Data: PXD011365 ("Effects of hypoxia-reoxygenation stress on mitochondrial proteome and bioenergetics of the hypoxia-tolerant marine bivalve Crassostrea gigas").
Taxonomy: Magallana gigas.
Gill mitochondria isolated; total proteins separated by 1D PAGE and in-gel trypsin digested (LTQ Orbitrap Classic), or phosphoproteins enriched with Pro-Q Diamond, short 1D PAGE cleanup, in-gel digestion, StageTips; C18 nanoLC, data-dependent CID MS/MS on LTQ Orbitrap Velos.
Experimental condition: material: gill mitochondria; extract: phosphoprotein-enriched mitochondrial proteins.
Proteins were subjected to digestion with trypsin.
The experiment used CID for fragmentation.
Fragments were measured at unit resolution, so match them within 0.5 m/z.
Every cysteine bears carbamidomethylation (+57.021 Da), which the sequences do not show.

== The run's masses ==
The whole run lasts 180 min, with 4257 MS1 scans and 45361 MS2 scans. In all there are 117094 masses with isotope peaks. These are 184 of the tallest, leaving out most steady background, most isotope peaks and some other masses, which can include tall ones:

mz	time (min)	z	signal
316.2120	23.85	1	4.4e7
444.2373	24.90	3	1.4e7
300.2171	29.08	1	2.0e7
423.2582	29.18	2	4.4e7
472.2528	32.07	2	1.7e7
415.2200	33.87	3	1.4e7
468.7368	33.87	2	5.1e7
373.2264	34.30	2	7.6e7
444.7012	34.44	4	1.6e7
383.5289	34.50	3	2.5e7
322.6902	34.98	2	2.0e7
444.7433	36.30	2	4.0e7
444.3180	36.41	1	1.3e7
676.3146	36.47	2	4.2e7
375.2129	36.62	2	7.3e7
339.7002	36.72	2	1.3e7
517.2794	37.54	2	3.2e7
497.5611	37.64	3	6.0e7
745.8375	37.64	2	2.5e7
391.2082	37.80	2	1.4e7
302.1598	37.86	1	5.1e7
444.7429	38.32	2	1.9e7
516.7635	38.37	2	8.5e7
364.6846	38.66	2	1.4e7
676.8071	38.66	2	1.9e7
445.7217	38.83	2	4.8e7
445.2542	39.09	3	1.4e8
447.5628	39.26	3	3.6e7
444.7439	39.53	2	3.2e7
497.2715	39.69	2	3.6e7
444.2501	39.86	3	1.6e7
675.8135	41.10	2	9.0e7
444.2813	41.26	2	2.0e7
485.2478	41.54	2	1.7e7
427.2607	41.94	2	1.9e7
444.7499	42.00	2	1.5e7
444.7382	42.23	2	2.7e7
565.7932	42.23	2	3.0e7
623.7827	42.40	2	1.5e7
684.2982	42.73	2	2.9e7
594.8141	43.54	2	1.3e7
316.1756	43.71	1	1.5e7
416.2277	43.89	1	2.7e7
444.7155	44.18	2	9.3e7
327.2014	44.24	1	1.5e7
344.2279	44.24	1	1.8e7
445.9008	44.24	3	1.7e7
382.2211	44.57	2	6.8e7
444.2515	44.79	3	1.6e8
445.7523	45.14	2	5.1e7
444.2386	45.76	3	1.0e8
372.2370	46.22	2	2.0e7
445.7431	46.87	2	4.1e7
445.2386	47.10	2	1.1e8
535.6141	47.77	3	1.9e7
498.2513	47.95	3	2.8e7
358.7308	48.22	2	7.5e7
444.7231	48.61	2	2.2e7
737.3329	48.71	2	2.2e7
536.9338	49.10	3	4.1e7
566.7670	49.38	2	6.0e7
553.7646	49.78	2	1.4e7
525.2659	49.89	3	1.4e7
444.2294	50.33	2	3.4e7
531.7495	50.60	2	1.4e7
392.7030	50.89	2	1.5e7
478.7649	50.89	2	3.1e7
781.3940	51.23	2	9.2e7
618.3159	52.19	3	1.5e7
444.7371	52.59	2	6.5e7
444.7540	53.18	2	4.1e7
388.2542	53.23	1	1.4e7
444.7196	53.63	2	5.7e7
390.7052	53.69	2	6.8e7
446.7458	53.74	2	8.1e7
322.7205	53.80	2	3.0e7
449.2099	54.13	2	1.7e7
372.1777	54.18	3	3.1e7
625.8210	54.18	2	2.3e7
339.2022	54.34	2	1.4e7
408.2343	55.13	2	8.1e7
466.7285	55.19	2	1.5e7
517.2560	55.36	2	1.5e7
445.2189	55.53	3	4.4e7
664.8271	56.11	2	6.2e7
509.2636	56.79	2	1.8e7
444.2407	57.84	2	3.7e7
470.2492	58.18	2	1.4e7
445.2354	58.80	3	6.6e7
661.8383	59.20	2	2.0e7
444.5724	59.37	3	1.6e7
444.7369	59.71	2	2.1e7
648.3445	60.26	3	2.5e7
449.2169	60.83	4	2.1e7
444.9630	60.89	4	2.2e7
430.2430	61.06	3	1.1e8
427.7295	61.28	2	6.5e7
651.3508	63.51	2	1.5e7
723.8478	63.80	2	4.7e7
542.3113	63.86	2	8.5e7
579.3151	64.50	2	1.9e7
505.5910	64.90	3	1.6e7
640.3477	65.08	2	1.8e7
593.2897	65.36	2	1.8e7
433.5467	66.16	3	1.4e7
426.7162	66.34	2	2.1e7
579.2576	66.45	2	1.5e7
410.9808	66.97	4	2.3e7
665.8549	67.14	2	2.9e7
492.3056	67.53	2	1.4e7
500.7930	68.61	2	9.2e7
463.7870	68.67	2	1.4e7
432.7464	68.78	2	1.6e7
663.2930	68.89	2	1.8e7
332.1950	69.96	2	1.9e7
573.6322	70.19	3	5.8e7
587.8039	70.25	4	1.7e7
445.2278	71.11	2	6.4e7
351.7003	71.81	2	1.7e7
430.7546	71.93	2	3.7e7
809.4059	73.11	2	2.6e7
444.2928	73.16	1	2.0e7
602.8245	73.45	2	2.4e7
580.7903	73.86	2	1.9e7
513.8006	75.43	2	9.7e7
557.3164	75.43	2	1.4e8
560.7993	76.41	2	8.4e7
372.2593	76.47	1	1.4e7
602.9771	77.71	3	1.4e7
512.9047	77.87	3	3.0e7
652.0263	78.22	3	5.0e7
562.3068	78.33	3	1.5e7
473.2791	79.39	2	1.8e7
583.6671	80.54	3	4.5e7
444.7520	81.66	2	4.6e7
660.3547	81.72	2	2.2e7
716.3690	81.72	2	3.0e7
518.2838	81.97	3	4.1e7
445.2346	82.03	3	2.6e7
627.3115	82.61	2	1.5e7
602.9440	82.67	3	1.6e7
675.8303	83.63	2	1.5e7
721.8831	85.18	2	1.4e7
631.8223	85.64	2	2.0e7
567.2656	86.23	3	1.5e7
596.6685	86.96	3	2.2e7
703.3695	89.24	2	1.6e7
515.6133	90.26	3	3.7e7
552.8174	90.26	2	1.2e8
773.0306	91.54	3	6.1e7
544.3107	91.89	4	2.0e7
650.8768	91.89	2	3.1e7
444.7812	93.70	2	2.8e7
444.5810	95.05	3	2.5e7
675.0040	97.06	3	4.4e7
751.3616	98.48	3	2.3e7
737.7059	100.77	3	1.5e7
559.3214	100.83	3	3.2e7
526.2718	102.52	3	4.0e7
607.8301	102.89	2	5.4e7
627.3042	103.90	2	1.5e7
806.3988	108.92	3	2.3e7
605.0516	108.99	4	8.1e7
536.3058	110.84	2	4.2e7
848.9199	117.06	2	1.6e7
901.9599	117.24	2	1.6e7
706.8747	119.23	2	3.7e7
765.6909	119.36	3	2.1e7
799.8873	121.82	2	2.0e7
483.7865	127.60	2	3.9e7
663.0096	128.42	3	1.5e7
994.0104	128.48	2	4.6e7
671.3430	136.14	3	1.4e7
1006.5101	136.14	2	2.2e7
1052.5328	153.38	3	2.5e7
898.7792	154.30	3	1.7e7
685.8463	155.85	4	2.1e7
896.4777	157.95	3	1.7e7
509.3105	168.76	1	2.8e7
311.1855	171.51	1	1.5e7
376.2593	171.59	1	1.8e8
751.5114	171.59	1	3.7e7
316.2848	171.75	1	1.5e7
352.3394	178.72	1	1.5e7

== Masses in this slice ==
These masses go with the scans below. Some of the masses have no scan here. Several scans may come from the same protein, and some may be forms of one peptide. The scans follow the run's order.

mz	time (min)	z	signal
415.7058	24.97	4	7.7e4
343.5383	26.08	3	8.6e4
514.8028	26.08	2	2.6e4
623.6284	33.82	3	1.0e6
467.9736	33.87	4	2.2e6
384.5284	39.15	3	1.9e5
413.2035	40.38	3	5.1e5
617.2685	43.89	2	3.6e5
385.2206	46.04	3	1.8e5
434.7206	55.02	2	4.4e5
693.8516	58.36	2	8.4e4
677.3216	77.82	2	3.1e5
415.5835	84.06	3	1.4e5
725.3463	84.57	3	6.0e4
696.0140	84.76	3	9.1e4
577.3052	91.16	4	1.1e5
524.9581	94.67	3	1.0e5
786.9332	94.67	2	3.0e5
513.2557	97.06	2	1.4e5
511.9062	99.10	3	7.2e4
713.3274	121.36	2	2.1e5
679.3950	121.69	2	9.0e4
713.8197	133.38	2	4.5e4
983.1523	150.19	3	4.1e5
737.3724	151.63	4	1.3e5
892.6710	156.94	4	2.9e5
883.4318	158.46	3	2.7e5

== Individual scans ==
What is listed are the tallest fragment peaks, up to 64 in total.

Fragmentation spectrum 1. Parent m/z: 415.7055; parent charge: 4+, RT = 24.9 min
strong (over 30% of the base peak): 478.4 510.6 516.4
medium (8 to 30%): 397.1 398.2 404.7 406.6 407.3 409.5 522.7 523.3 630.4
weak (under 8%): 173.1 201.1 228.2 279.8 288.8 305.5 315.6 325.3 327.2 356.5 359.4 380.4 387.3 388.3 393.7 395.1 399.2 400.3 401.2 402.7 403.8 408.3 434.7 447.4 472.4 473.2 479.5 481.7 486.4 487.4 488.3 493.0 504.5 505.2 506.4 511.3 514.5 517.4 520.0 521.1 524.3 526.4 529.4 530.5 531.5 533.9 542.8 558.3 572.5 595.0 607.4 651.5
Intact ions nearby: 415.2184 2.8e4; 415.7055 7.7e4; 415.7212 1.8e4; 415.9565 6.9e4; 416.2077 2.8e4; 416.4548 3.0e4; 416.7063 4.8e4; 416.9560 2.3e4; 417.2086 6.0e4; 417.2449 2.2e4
Putative peptide: INMLHGSDSEETAKK, near certain, 99%
Source protein: Thioredoxin domain-containing protein 3-like protein (CGI_10014958, K1QZ84, Magallana gigas)
Peak labels: 228.2: b2; 397.1: y11^3+ or y7^2+; 447.4: y4; 478.4: b9^2+ or y13^3+; 516.4: y14^3+; 526.4: y10^2+; 595.0: y11^2+; 607.4: b11^2+; 651.5: y12^2+

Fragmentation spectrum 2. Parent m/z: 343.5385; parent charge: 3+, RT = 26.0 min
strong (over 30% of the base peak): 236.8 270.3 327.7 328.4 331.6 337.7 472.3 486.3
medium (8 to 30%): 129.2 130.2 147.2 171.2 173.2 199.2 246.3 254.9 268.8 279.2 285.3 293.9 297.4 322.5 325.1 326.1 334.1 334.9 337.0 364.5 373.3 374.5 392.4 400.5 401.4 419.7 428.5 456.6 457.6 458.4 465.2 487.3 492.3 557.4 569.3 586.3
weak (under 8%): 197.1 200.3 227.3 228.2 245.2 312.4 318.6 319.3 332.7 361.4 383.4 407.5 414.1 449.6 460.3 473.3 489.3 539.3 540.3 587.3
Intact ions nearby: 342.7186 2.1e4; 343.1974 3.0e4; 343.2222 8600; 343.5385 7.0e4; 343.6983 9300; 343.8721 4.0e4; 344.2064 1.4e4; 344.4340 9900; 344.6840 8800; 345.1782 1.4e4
Putative peptide: VKEDPLTVK, near certain, 99%
Source protein: Dihydropteridine reductase (CGI_10025079, K1R783, Magallana gigas)
Peak labels: 147.2: y1; 236.8: b4^2+; 246.3: y2; 279.2: y5^2+; 285.3: b5^2+; 337.0: y6^2+; 337.7: prec-H2O^3+; 392.4: b7^2+ or y7-H2O^2+; 460.3: y4; 465.2: y8^2+; 472.3: b4; 473.3: b4 13C; 557.4: y5; 569.3: b5

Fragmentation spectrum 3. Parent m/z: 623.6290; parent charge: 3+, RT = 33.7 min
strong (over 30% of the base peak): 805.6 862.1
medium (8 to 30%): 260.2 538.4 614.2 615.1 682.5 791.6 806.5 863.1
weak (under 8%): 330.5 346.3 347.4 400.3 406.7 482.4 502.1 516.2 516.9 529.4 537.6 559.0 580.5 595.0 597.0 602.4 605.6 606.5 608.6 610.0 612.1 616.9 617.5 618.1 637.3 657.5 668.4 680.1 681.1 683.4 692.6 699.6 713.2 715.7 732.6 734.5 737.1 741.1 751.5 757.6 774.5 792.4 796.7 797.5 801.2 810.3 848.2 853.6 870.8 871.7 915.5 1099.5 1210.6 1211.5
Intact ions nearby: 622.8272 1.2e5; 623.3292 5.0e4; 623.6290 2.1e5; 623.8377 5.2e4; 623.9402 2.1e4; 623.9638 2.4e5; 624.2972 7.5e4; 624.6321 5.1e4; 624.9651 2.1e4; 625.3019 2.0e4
Putative peptide: SYDRDNSGSIDRNELK, near certain, 99%
Source protein: Programmed cell death protein 6 (CGI_10023297, K1QIZ7, Magallana gigas)
Peak labels: 260.2: y2; 516.2: y9^2+; 616.9: y11^2+; 637.3: b5; 751.5: b6; 774.5: y6; 805.6: b14^2+; 862.1: b15^2+; 1210.6: b11; 1211.5: b11 13C

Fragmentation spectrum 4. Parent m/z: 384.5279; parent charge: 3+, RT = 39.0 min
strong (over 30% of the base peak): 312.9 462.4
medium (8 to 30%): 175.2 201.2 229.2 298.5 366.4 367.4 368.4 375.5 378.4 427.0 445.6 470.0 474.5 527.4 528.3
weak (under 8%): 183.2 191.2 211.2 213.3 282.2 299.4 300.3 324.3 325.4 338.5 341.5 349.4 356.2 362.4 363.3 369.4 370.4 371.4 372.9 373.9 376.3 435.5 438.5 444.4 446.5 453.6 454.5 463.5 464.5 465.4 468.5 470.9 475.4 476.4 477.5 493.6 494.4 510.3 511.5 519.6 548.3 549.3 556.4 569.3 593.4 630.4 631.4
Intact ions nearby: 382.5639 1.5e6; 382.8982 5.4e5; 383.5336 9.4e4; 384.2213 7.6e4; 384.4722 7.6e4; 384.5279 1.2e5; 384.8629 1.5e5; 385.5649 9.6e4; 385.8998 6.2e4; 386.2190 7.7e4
Putative peptide: DLAIDPHNEK, near certain, 99%
Source protein: EGF-like domain-containing protein (A0A8W8KVB9, Magallana gigas)
Peak labels: 201.2: a2; 229.2: b2; 300.3: b3; 312.9: y5^2+; 427.0: y7^2+; 462.4: y8^2+; 527.4: y4

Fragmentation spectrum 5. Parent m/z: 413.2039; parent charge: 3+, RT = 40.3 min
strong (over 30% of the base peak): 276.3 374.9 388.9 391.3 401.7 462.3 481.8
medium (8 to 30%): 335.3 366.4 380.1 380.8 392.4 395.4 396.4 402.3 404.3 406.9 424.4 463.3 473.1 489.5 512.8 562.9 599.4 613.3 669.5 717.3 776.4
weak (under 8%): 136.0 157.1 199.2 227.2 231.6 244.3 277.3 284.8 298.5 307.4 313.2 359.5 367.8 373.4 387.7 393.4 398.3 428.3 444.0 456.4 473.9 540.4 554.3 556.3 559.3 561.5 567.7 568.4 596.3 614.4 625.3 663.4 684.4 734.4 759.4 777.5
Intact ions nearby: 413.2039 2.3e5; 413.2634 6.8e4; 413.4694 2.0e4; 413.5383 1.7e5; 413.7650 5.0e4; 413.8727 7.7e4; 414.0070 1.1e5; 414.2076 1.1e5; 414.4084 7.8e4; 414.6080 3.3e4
Putative peptide: LTHFNYADTR, near certain, 99%
Source protein: Serine protease K12H4.7 (A0A8W8ITB1, Magallana gigas)
Peak labels: 136.0: immonium Y; 276.3: y2; 307.4: b5^2+; 313.2: y5^2+; 388.9: b6^2+; 391.3: y3; 392.4: y3 13C; 424.4: b7^2+; 462.3: y4; 463.3: y4 13C; 473.1: b8-H2O^2+; 481.8: b8^2+; 562.9: y9^2+; 613.3: b5; 614.4: b5 13C; 625.3: y5; 776.4: b6; 777.5: b6 13C

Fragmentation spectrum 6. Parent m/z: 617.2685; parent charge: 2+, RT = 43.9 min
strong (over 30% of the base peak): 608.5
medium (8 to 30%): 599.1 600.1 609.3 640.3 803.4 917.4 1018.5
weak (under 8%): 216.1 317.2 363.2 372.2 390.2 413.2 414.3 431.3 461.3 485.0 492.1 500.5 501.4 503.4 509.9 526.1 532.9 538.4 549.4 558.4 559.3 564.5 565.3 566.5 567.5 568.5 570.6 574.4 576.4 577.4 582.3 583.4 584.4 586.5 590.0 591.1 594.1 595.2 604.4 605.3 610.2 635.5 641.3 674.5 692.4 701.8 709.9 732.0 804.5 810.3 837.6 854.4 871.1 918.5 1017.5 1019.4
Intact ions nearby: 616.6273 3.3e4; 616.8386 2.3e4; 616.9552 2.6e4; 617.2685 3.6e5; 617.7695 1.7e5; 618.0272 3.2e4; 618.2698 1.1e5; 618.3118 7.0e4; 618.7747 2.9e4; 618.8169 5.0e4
Putative peptide: TNTNYGGYGMR, near certain, 99%
Source protein: Serine protease K12H4.7 (A0A8W8ITB1, Magallana gigas)
Peak labels: 216.1: b2; 317.2: b3; 363.2: y3; 413.2: b4-H2O; 509.9: y9^2+; 526.1: y4; 576.4: b5-H2O; 577.4: b5-NH3; 583.4: y5; 594.1: b5; 608.5: prec-H2O^2+; 640.3: y6; 641.3: y6 13C; 803.4: y7; 804.5: y7 13C; 854.4: b8-NH3; 917.4: y8; 918.5: y8 13C; 1018.5: y9; 1019.4: y9 13C

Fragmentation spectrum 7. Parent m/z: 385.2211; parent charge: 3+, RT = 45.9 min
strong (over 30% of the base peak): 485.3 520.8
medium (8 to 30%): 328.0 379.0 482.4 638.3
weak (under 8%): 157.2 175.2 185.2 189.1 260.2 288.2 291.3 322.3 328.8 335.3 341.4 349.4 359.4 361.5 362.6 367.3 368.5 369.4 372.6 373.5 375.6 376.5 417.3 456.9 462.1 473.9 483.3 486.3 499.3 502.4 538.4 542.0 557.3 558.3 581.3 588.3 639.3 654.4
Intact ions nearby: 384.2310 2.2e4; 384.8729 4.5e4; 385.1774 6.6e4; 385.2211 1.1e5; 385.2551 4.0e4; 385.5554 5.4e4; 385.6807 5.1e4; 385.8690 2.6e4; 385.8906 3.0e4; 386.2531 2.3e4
Putative peptide: IAGYIHPNLR, near certain, 99%
Source protein: Stabilin-2 (A0A8W8LXQ3, Magallana gigas)
Peak labels: 185.2: b2; 288.2: y2; 328.0: b6^2+; 375.6: y6^2+; 482.4: y4-NH3; 483.3: y4-NH3 13C; 485.3: y8^2+; 520.8: y9^2+

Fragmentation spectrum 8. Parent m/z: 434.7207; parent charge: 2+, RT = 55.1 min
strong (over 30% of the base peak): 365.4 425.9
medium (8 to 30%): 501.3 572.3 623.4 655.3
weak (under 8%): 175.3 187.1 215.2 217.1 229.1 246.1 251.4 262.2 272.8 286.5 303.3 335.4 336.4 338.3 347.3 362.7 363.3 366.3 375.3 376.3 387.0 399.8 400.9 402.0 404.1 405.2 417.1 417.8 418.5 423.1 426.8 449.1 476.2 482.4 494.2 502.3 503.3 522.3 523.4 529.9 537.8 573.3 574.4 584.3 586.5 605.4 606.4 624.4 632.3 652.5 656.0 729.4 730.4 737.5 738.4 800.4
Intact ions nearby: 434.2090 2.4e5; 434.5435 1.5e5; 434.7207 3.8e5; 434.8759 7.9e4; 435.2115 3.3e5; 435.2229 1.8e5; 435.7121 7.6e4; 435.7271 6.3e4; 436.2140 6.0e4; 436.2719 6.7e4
Putative peptide: MNTFLSR, near certain, 99%
Source protein: Signal peptidase complex subunit 3 (CGI_10015014, K1P9Q2, Magallana gigas)
Peak labels: 246.1: b2; 262.2: y2; 347.3: b3; 375.3: y3; 376.3: y3 13C; 425.9: prec-H2O^2+; 522.3: y4; 523.4: y4 13C; 605.4: y5-H2O; 623.4: y5; 624.4: y5 13C; 737.5: y6; 738.4: y6 13C

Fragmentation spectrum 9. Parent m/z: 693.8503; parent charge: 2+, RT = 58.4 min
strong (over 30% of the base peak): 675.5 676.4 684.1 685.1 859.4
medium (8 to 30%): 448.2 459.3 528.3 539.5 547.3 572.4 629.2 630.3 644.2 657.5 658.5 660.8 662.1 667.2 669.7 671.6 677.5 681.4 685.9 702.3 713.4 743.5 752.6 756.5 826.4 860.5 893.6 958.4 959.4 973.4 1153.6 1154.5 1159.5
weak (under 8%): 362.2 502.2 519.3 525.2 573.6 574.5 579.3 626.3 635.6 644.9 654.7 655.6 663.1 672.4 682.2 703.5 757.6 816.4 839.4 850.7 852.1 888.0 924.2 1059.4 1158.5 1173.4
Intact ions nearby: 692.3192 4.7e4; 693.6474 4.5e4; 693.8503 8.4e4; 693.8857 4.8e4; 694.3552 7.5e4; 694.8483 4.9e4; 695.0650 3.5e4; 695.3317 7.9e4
Putative peptide: VNSLM(+15.99)LSTYSQK, near certain, 99%
Source protein: Serine protease K12H4.7 (A0A8W8ITB1, Magallana gigas)
Peak labels: 362.2: y3; 525.2: y4; 626.3: y5; 685.1: prec-H2O^2+; 713.4: y6; 826.4: y7; 973.4: y8; 1173.4: y10

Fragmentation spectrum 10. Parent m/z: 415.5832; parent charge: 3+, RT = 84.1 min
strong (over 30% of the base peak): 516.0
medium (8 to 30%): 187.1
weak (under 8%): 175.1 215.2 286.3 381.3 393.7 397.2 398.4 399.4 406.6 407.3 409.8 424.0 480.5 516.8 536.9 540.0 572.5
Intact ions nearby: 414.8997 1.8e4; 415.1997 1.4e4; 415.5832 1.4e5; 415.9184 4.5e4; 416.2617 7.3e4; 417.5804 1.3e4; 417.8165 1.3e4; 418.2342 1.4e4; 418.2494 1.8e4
Putative peptide: TLALIRPDAFK, near certain, 99%
Source protein: Thioredoxin domain-containing protein 3-like protein (CGI_10014958, K1QZ84, Magallana gigas)
Peak labels: 187.1: a2; 215.2: b2; 399.4: b4; 424.0: y7^2+; 516.0: y9^2+; 572.5: y10^2+

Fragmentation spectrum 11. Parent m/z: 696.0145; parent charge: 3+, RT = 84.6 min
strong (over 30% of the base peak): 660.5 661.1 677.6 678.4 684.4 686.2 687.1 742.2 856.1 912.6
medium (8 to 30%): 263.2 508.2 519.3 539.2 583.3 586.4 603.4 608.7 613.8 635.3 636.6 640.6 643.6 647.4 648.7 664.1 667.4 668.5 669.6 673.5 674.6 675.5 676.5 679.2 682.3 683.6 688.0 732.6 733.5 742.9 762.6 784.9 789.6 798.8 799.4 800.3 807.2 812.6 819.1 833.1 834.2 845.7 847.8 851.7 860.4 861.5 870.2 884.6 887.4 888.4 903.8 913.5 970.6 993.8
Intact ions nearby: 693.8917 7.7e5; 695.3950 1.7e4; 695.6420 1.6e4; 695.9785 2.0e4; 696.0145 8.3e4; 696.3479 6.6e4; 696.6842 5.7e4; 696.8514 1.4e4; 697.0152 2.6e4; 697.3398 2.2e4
Putative peptide: VYINLEKPEISTCGYSGR, near certain, 99%
Source protein: NADH dehydrogenase [ubiquinone] iron-sulfur protein 6, mitochondrial (CGI_10019857, K1PZ70, Magallana gigas)
Peak labels: 263.2: b2; 539.2: y5; 603.4: b5; 613.8: y11^2+; 677.6: y12^2+; 742.2: y13^2+; 800.3: y7; 856.1: y15^2+; 860.4: b7; 884.6: b15^2+; 887.4: y8; 888.4: y8 13C; 912.6: y16^2+

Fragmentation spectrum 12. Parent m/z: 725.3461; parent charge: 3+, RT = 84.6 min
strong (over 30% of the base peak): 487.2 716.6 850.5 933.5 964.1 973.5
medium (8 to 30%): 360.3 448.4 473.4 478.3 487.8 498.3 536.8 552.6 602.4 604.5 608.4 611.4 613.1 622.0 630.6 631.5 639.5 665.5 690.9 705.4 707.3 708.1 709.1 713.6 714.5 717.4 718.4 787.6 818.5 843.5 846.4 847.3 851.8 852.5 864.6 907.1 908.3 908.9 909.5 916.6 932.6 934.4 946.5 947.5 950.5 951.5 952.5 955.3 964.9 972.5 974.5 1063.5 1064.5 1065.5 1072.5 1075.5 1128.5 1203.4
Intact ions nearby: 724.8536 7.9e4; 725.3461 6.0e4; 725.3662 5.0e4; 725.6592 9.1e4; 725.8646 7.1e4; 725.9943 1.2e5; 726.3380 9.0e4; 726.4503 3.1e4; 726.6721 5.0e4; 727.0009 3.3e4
Putative peptide: no confident match

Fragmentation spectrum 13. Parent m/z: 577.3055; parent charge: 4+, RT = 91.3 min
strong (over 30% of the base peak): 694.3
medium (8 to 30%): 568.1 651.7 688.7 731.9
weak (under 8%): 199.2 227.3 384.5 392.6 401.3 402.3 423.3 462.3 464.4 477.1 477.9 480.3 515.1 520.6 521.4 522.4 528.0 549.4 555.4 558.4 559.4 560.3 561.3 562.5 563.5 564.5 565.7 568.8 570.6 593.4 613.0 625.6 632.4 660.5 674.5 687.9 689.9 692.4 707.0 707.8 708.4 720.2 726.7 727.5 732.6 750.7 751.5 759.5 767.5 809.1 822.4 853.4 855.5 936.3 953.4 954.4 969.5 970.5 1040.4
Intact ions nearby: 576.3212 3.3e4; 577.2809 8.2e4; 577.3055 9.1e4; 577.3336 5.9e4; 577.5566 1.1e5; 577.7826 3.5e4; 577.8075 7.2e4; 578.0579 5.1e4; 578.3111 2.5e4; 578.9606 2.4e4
Putative peptide: unknown

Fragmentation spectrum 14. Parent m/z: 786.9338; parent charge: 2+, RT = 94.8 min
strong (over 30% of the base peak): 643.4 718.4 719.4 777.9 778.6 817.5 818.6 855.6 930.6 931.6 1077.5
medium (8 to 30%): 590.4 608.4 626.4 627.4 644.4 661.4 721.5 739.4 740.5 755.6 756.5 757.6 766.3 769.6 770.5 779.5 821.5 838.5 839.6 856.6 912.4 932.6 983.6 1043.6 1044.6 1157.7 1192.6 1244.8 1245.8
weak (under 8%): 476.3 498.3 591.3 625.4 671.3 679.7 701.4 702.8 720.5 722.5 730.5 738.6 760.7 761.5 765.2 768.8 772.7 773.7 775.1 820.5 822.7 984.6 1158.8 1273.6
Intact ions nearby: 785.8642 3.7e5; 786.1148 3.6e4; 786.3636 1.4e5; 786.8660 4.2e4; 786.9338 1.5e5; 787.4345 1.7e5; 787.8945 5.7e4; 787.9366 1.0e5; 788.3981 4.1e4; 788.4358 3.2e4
Putative peptide: TNISNIIVGANSLEK, near certain, 99%
Source protein: t-SNARE coiled-coil homology domain-containing protein (A0A8W8NCD9, Magallana gigas)
Peak labels: 476.3: y4; 590.4: y5; 591.3: y5 13C; 625.4: b6-H2O; 626.4: b6-NH3; 627.4: b6-NH3 13C; 643.4: b6; 661.4: y6; 679.7: y13^2+; 701.4: y7-NH3; 718.4: y7; 719.4: y7 13C; 738.6: b7-H2O; 739.4: b7-NH3; 740.5: b7-NH3 13C; 756.5: b7; 757.6: b7 13C; 777.9: prec-H2O^2+; 817.5: y8; 818.6: y8 13C; 838.5: b8-NH3; 839.6: b8-NH3 13C; 855.6: b8; 856.6: b8 13C; 930.6: y9; 931.6: y9 13C; 983.6: b10; 984.6: b10 13C; 1043.6: y10; 1157.7: y11; 1158.8: y11 13C; 1244.8: y12; 1245.8: y12 13C

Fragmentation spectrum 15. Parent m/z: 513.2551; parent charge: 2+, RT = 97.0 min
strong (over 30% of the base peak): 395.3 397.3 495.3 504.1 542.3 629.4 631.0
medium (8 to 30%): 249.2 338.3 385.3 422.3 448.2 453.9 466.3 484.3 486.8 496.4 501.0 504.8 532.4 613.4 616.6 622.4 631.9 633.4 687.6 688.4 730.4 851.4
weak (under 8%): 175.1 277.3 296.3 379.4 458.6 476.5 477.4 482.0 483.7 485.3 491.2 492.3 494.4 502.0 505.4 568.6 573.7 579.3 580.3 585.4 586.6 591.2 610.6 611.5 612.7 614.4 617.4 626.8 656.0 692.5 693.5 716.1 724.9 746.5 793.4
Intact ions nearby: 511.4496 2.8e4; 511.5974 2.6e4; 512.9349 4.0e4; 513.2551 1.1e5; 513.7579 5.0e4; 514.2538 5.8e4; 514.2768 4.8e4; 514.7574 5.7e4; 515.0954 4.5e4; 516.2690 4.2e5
Putative peptide: (-17.03)-QALTSFGYR, near certain, 99%
Source protein: Programmed cell death protein 6 (CGI_10023297, K1QIZ7, Magallana gigas)
Peak labels: 175.1: y1; 296.3: b3; 338.3: y2; 395.3: y3; 397.3: b4; 422.3: y7^2+; 466.3: b5-H2O; 484.3: b5; 504.1: prec-H2O^2+; 542.3: y4; 613.4: b6-H2O; 629.4: y5; 688.4: b7; 730.4: y6; 851.4: b8

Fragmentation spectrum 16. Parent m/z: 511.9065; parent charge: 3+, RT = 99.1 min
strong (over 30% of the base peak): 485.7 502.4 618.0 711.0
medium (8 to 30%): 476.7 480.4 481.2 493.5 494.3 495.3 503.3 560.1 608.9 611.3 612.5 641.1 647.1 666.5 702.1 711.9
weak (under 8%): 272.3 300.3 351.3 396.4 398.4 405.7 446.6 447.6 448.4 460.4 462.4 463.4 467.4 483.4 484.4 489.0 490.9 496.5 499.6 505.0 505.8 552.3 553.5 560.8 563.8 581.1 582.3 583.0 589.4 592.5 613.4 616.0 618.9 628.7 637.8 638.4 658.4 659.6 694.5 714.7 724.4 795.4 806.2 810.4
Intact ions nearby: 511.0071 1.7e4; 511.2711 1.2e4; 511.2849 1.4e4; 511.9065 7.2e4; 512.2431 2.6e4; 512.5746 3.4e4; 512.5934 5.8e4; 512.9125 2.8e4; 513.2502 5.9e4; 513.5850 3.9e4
Putative peptide: IWDHEELMEGFK, near certain, 99%
Source protein: Asparagine--tRNA ligase, cytoplasmic (CGI_10005254, K1QGR8, Magallana gigas)
Peak labels: 300.3: b2; 351.3: y3; 480.4: y4; 552.3: b4; 560.1: y9^2+; 608.9: y10-H2O^2+; 611.3: y5; 618.0: y10^2+; 702.1: y11-H2O^2+; 711.0: y11^2+; 724.4: y6; 810.4: b6

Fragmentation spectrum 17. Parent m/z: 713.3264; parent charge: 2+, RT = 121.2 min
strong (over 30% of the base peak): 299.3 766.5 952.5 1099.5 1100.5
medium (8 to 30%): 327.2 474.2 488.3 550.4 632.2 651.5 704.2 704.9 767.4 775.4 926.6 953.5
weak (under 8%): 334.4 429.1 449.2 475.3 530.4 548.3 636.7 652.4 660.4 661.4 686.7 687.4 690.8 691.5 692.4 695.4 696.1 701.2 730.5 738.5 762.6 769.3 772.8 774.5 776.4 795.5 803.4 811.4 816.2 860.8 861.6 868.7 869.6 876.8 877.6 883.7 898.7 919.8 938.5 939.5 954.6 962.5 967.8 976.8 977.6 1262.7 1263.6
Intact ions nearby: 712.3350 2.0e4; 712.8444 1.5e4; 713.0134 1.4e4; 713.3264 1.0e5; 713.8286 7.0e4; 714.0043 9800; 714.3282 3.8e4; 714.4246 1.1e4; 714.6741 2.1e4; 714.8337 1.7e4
Putative peptide: YYFWDYGNGLK, near certain, 99%
Source protein: Signal peptidase complex subunit 3 (CGI_10015014, K1P9Q2, Magallana gigas)
Peak labels: 299.3: a2 or y3-H2O; 327.2: b2; 474.2: b3; 475.3: b3 13C; 488.3: y5; 550.4: y9^2+; 632.2: y10^2+ or a4; 651.5: y6; 652.4: y6 13C; 660.4: b4; 661.4: b4 13C; 704.2: prec-H2O^2+; 766.5: y7; 767.4: y7 13C; 775.4: b5; 776.4: b5 13C; 938.5: b6; 952.5: y8; 953.5: y8 13C; 1099.5: y9; 1100.5: y9 13C

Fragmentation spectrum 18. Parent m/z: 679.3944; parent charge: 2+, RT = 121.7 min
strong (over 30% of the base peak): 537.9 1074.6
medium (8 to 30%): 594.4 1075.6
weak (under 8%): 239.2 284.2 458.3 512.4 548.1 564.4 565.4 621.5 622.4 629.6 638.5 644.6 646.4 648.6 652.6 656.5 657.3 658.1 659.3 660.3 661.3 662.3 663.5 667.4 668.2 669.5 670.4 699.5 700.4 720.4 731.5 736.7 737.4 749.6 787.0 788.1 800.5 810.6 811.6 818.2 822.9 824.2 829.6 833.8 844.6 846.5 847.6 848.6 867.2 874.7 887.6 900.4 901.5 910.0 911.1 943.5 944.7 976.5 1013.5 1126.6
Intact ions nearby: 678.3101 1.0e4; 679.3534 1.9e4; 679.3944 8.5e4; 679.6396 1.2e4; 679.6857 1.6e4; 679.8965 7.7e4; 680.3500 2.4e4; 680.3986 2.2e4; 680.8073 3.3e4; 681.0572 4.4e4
Putative peptide: GLIPEQVYLLGR, near certain, 99%
Source protein: Vacuolar protein sorting-associated protein 41 homolog (A0A8W8M446, Magallana gigas)
Peak labels: 284.2: b3; 537.9: y9^2+; 594.4: y10^2+; 638.5: b6; 737.4: b7; 900.4: b8; 1074.6: y9; 1075.6: y9 13C; 1126.6: b10

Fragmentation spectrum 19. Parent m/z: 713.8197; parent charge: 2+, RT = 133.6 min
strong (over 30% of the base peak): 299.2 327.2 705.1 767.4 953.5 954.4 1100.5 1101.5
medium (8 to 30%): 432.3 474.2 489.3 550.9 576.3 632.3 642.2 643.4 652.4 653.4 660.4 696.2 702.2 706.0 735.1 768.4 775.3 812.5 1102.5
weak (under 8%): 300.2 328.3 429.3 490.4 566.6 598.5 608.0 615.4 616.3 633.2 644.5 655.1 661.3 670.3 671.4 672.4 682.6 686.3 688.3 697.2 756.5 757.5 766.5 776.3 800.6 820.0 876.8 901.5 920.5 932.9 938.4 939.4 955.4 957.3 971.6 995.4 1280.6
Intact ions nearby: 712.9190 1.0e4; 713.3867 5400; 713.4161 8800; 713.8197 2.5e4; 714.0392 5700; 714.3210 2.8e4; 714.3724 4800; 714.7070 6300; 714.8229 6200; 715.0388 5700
Relative to scan 17, the neutral mass is about 0.99 Da heavier. Shared peaks include scan 17's b2, b3, b4, b5 and b6.
Putative peptide: YYFWDYGN(+0.98)GLK, very likely, 95%
Source protein: Signal peptidase complex subunit 3 (CGI_10015014, K1P9Q2, Magallana gigas)
Peak labels: 299.2: a2 or y3-H2O; 327.2: b2; 432.3: y4; 474.2: b3; 489.3: y5; 490.4: y5 13C; 550.9: y9^2+; 632.3: a4 or y10^2+; 642.2: b4-H2O; 652.4: y6; 653.4: y6 13C; 660.4: b4; 661.3: b4 13C; 705.1: prec-H2O^2+; 767.4: y7; 768.4: y7 13C; 775.3: b5; 776.3: b5 13C; 920.5: b6-H2O; 938.4: b6; 953.5: y8; 954.4: y8 13C; 995.4: b7; 1100.5: y9; 1101.5: y9 13C; 1280.6: b10

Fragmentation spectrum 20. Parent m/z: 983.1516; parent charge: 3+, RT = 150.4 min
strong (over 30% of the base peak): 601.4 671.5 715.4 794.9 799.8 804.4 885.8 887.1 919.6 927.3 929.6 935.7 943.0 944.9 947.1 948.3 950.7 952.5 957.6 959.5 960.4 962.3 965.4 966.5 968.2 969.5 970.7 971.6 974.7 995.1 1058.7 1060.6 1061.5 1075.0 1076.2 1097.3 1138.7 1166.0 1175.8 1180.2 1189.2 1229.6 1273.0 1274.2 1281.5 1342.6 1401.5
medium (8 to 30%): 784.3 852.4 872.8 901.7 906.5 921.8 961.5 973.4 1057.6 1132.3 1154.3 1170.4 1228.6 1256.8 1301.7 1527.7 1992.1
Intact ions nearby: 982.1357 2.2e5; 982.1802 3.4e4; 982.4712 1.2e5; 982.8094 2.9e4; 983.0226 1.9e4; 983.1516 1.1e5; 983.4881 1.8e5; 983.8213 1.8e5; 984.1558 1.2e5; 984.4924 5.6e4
Putative peptide: SGQISVN(+0.98)ELQTALSNGTWTPFNPETVR, likely, 65% or SGQ(+0.98)ISVNELQTALSNGTWTPFNPETVR, long shot, 10%
Source protein: Programmed cell death protein 6 (CGI_10023297, K1QIZ7, Magallana gigas), if the peptide is right
Peak labels, taking the likeliest candidate: 601.4: y5; 715.4: y6 or b14^2+; 929.6: b9; 944.9: b18^2+; 959.5: y8; 995.1: b19^2+; 1057.6: b10; 1060.6: y9; 1228.6: y10-H2O; 1229.6: b12; 1281.5: y23^2+; 1342.6: b13

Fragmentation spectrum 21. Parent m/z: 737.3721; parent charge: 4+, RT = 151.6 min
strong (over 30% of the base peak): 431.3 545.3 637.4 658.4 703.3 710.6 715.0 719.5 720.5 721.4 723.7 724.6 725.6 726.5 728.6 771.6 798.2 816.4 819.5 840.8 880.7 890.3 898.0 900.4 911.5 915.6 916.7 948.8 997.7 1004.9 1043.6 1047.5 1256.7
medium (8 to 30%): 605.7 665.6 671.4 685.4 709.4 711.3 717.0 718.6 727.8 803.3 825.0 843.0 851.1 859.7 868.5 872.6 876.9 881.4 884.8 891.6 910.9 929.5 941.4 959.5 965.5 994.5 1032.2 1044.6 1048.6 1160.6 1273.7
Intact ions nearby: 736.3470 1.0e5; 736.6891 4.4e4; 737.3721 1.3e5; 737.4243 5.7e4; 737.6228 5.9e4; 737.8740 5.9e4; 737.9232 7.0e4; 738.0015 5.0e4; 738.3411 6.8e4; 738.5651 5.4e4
Putative peptide: SGQISVNELQTALSNGTWTPFNPETVR, toss-up, 60%
Source protein: Programmed cell death protein 6 (CGI_10023297, K1QIZ7, Magallana gigas), if the peptide is right
Peak labels: 671.4: b13^2+; 715.0: b14^2+; 803.3: y14^2+; 851.1: b17^2+ or y15-H2O^2+; 941.4: y8-H2O; 959.5: y8; 994.5: b19^2+

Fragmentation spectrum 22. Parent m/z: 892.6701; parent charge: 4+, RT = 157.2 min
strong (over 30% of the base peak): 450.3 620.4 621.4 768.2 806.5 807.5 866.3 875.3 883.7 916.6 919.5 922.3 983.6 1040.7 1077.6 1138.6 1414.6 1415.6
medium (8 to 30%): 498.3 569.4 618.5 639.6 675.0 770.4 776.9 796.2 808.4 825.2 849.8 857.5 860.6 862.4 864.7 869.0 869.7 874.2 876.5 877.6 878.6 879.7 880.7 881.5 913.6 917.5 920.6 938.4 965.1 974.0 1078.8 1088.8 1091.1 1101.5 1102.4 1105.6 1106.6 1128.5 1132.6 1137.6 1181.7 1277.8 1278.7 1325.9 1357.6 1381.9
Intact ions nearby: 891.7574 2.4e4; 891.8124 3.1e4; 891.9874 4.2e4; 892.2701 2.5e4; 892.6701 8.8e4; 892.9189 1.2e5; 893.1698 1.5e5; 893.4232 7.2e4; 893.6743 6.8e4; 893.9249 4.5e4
Putative peptide: (+42.01)-AYYGQQQGYQQGPPQGPPGMDPNFLWGIFQR, very likely, 90%
Source protein: Programmed cell death protein 6 (CGI_10023297, K1QIZ7, Magallana gigas)
Peak labels: 450.3: y3; 620.4: y5; 621.4: y5 13C; 639.6: y10^2+; 806.5: y6; 807.5: y6 13C; 869.0: b15^2+; 881.5: b7; 916.6: y16^2+; 919.5: y7; 920.6: y7 13C; 938.4: b8; 1077.6: y19^2+; 1088.8: b20^2+; 1101.5: b9; 1102.4: b9 13C; 1277.8: y10; 1357.6: b11; 1381.9: b25^2+; 1414.6: b12; 1415.6: b12 13C

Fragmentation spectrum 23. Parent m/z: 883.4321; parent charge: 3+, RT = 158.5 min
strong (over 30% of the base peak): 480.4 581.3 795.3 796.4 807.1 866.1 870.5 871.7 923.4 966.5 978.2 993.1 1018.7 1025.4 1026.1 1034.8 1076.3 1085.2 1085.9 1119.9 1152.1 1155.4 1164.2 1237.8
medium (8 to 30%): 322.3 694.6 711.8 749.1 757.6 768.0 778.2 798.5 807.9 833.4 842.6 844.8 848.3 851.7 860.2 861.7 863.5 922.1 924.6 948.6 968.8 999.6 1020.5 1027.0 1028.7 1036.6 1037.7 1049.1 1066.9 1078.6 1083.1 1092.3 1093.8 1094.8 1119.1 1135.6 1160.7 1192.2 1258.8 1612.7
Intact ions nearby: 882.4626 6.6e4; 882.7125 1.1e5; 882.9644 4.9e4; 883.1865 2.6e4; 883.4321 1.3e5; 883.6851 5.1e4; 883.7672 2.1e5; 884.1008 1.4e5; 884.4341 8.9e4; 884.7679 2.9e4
Putative peptide: GTVAFDDFIQCCVVLQTLTSAFR, near certain, 99%
Source protein: Programmed cell death protein 6 (CGI_10023297, K1QIZ7, Magallana gigas)
Peak labels: 322.3: y2; 480.4: y4; 581.3: y5; 694.6: y6; 757.6: b13^2+; 778.2: y13^2+; 795.3: y7; 796.4: y7 13C; 807.1: b14^2+; 863.5: b15^2+; 923.4: y8; 966.5: b9; 978.2: b17^2+; 1020.5: y17-H2O^2+; 1025.4: b18-H2O^2+; 1034.8: b18^2+; 1036.6: y9; 1076.3: b19-H2O^2+; 1085.2: b19^2+; 1135.6: y10; 1155.4: b21-H2O^2+; 1160.7: y19^2+; 1164.2: b21^2+; 1237.8: b22^2+; 1612.7: b14

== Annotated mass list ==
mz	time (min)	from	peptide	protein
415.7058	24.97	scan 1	INMLHGSDSEETAKK	Thioredoxin domain-containing protein 3-like protein (K1QZ84)
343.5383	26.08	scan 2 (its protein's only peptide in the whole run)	VKEDPLTVK	Dihydropteridine reductase (K1R783) (rests on one peptide)
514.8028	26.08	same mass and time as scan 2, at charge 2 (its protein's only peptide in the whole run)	VKEDPLTVK	Dihydropteridine reductase (K1R783) (rests on one peptide)
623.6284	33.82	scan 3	SYDRDNSGSIDRNELK	Programmed cell death protein 6 (K1QIZ7)
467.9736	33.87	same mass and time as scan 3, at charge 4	SYDRDNSGSIDRNELK	Programmed cell death protein 6 (K1QIZ7)
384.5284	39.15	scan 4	DLAIDPHNEK	EGF-like domain-containing protein (A0A8W8KVB9)
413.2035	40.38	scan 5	LTHFNYADTR	Serine protease K12H4.7 (A0A8W8ITB1)
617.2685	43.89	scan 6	TNTNYGGYGMR	Serine protease K12H4.7 (A0A8W8ITB1)
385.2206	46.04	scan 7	IAGYIHPNLR	Stabilin-2 (A0A8W8LXQ3)
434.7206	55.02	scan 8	MNTFLSR	Signal peptidase complex subunit 3 (K1P9Q2)
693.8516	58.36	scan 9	VNSLM(+15.99)LSTYSQK	Serine protease K12H4.7 (A0A8W8ITB1)
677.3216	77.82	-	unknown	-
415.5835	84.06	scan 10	TLALIRPDAFK	Thioredoxin domain-containing protein 3-like protein (K1QZ84)
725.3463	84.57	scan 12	unknown	-
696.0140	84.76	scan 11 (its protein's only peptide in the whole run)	VYINLEKPEISTCGYSGR	NADH dehydrogenase [ubiquinone] iron-sulfur protein 6, mitochondrial (K1PZ70) (rests on one peptide)
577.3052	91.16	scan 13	unknown	-
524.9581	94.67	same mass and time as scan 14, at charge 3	TNISNIIVGANSLEK	t-SNARE coiled-coil homology domain-containing protein (A0A8W8NCD9)
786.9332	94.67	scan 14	TNISNIIVGANSLEK	t-SNARE coiled-coil homology domain-containing protein (A0A8W8NCD9)
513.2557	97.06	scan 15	(-17.03)-QALTSFGYR	Programmed cell death protein 6 (K1QIZ7)
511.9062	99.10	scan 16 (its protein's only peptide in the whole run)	IWDHEELMEGFK	Asparagine--tRNA ligase, cytoplasmic (K1QGR8) (rests on one peptide)
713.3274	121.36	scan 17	YYFWDYGNGLK	Signal peptidase complex subunit 3 (K1P9Q2)
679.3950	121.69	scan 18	GLIPEQVYLLGR	Vacuolar protein sorting-associated protein 41 homolog (A0A8W8M446)
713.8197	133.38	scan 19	YYFWDYGN(+0.98)GLK	Signal peptidase complex subunit 3 (K1P9Q2)
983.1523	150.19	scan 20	SGQISVN(+0.98)ELQTALSNGTWTPFNPETVR (uncertain)	Programmed cell death protein 6 (K1QIZ7), if the peptide is right
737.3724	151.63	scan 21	SGQISVNELQTALSNGTWTPFNPETVR (uncertain)	Programmed cell death protein 6 (K1QIZ7), if the peptide is right
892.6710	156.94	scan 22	(+42.01)-AYYGQQQGYQQGPPQGPPGMDPNFLWGIFQR	Programmed cell death protein 6 (K1QIZ7)
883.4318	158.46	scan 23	GTVAFDDFIQCCVVLQTLTSAFR	Programmed cell death protein 6 (K1QIZ7)

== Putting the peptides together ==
- Scans 1 and 10: 2 peptides of Thioredoxin domain-containing protein 3-like protein (CGI_10014958, K1QZ84, Magallana gigas). These scans cover residues 312-322 and 422-436 of its 857 residues.
- Scans 3, 15, 22 and 23: 4 peptides of Programmed cell death protein 6 (CGI_10023297, K1QIZ7, Magallana gigas). These scans cover residues 2-32, 99-123 and 142-164 of its 190 residues. Scans 20 and 21 may belong here too.
- Scans 5, 6 and 9: 3 peptides of Serine protease K12H4.7 (A0A8W8ITB1, Magallana gigas). These scans cover residues 58-67, 326-337 and 421-431 of its 501 residues.
- Scans 8, 17 and 19: 2 peptides of Signal peptidase complex subunit 3 (CGI_10015014, K1P9Q2, Magallana gigas). These scans cover residues 1-7 and 127-137 of its 179 residues.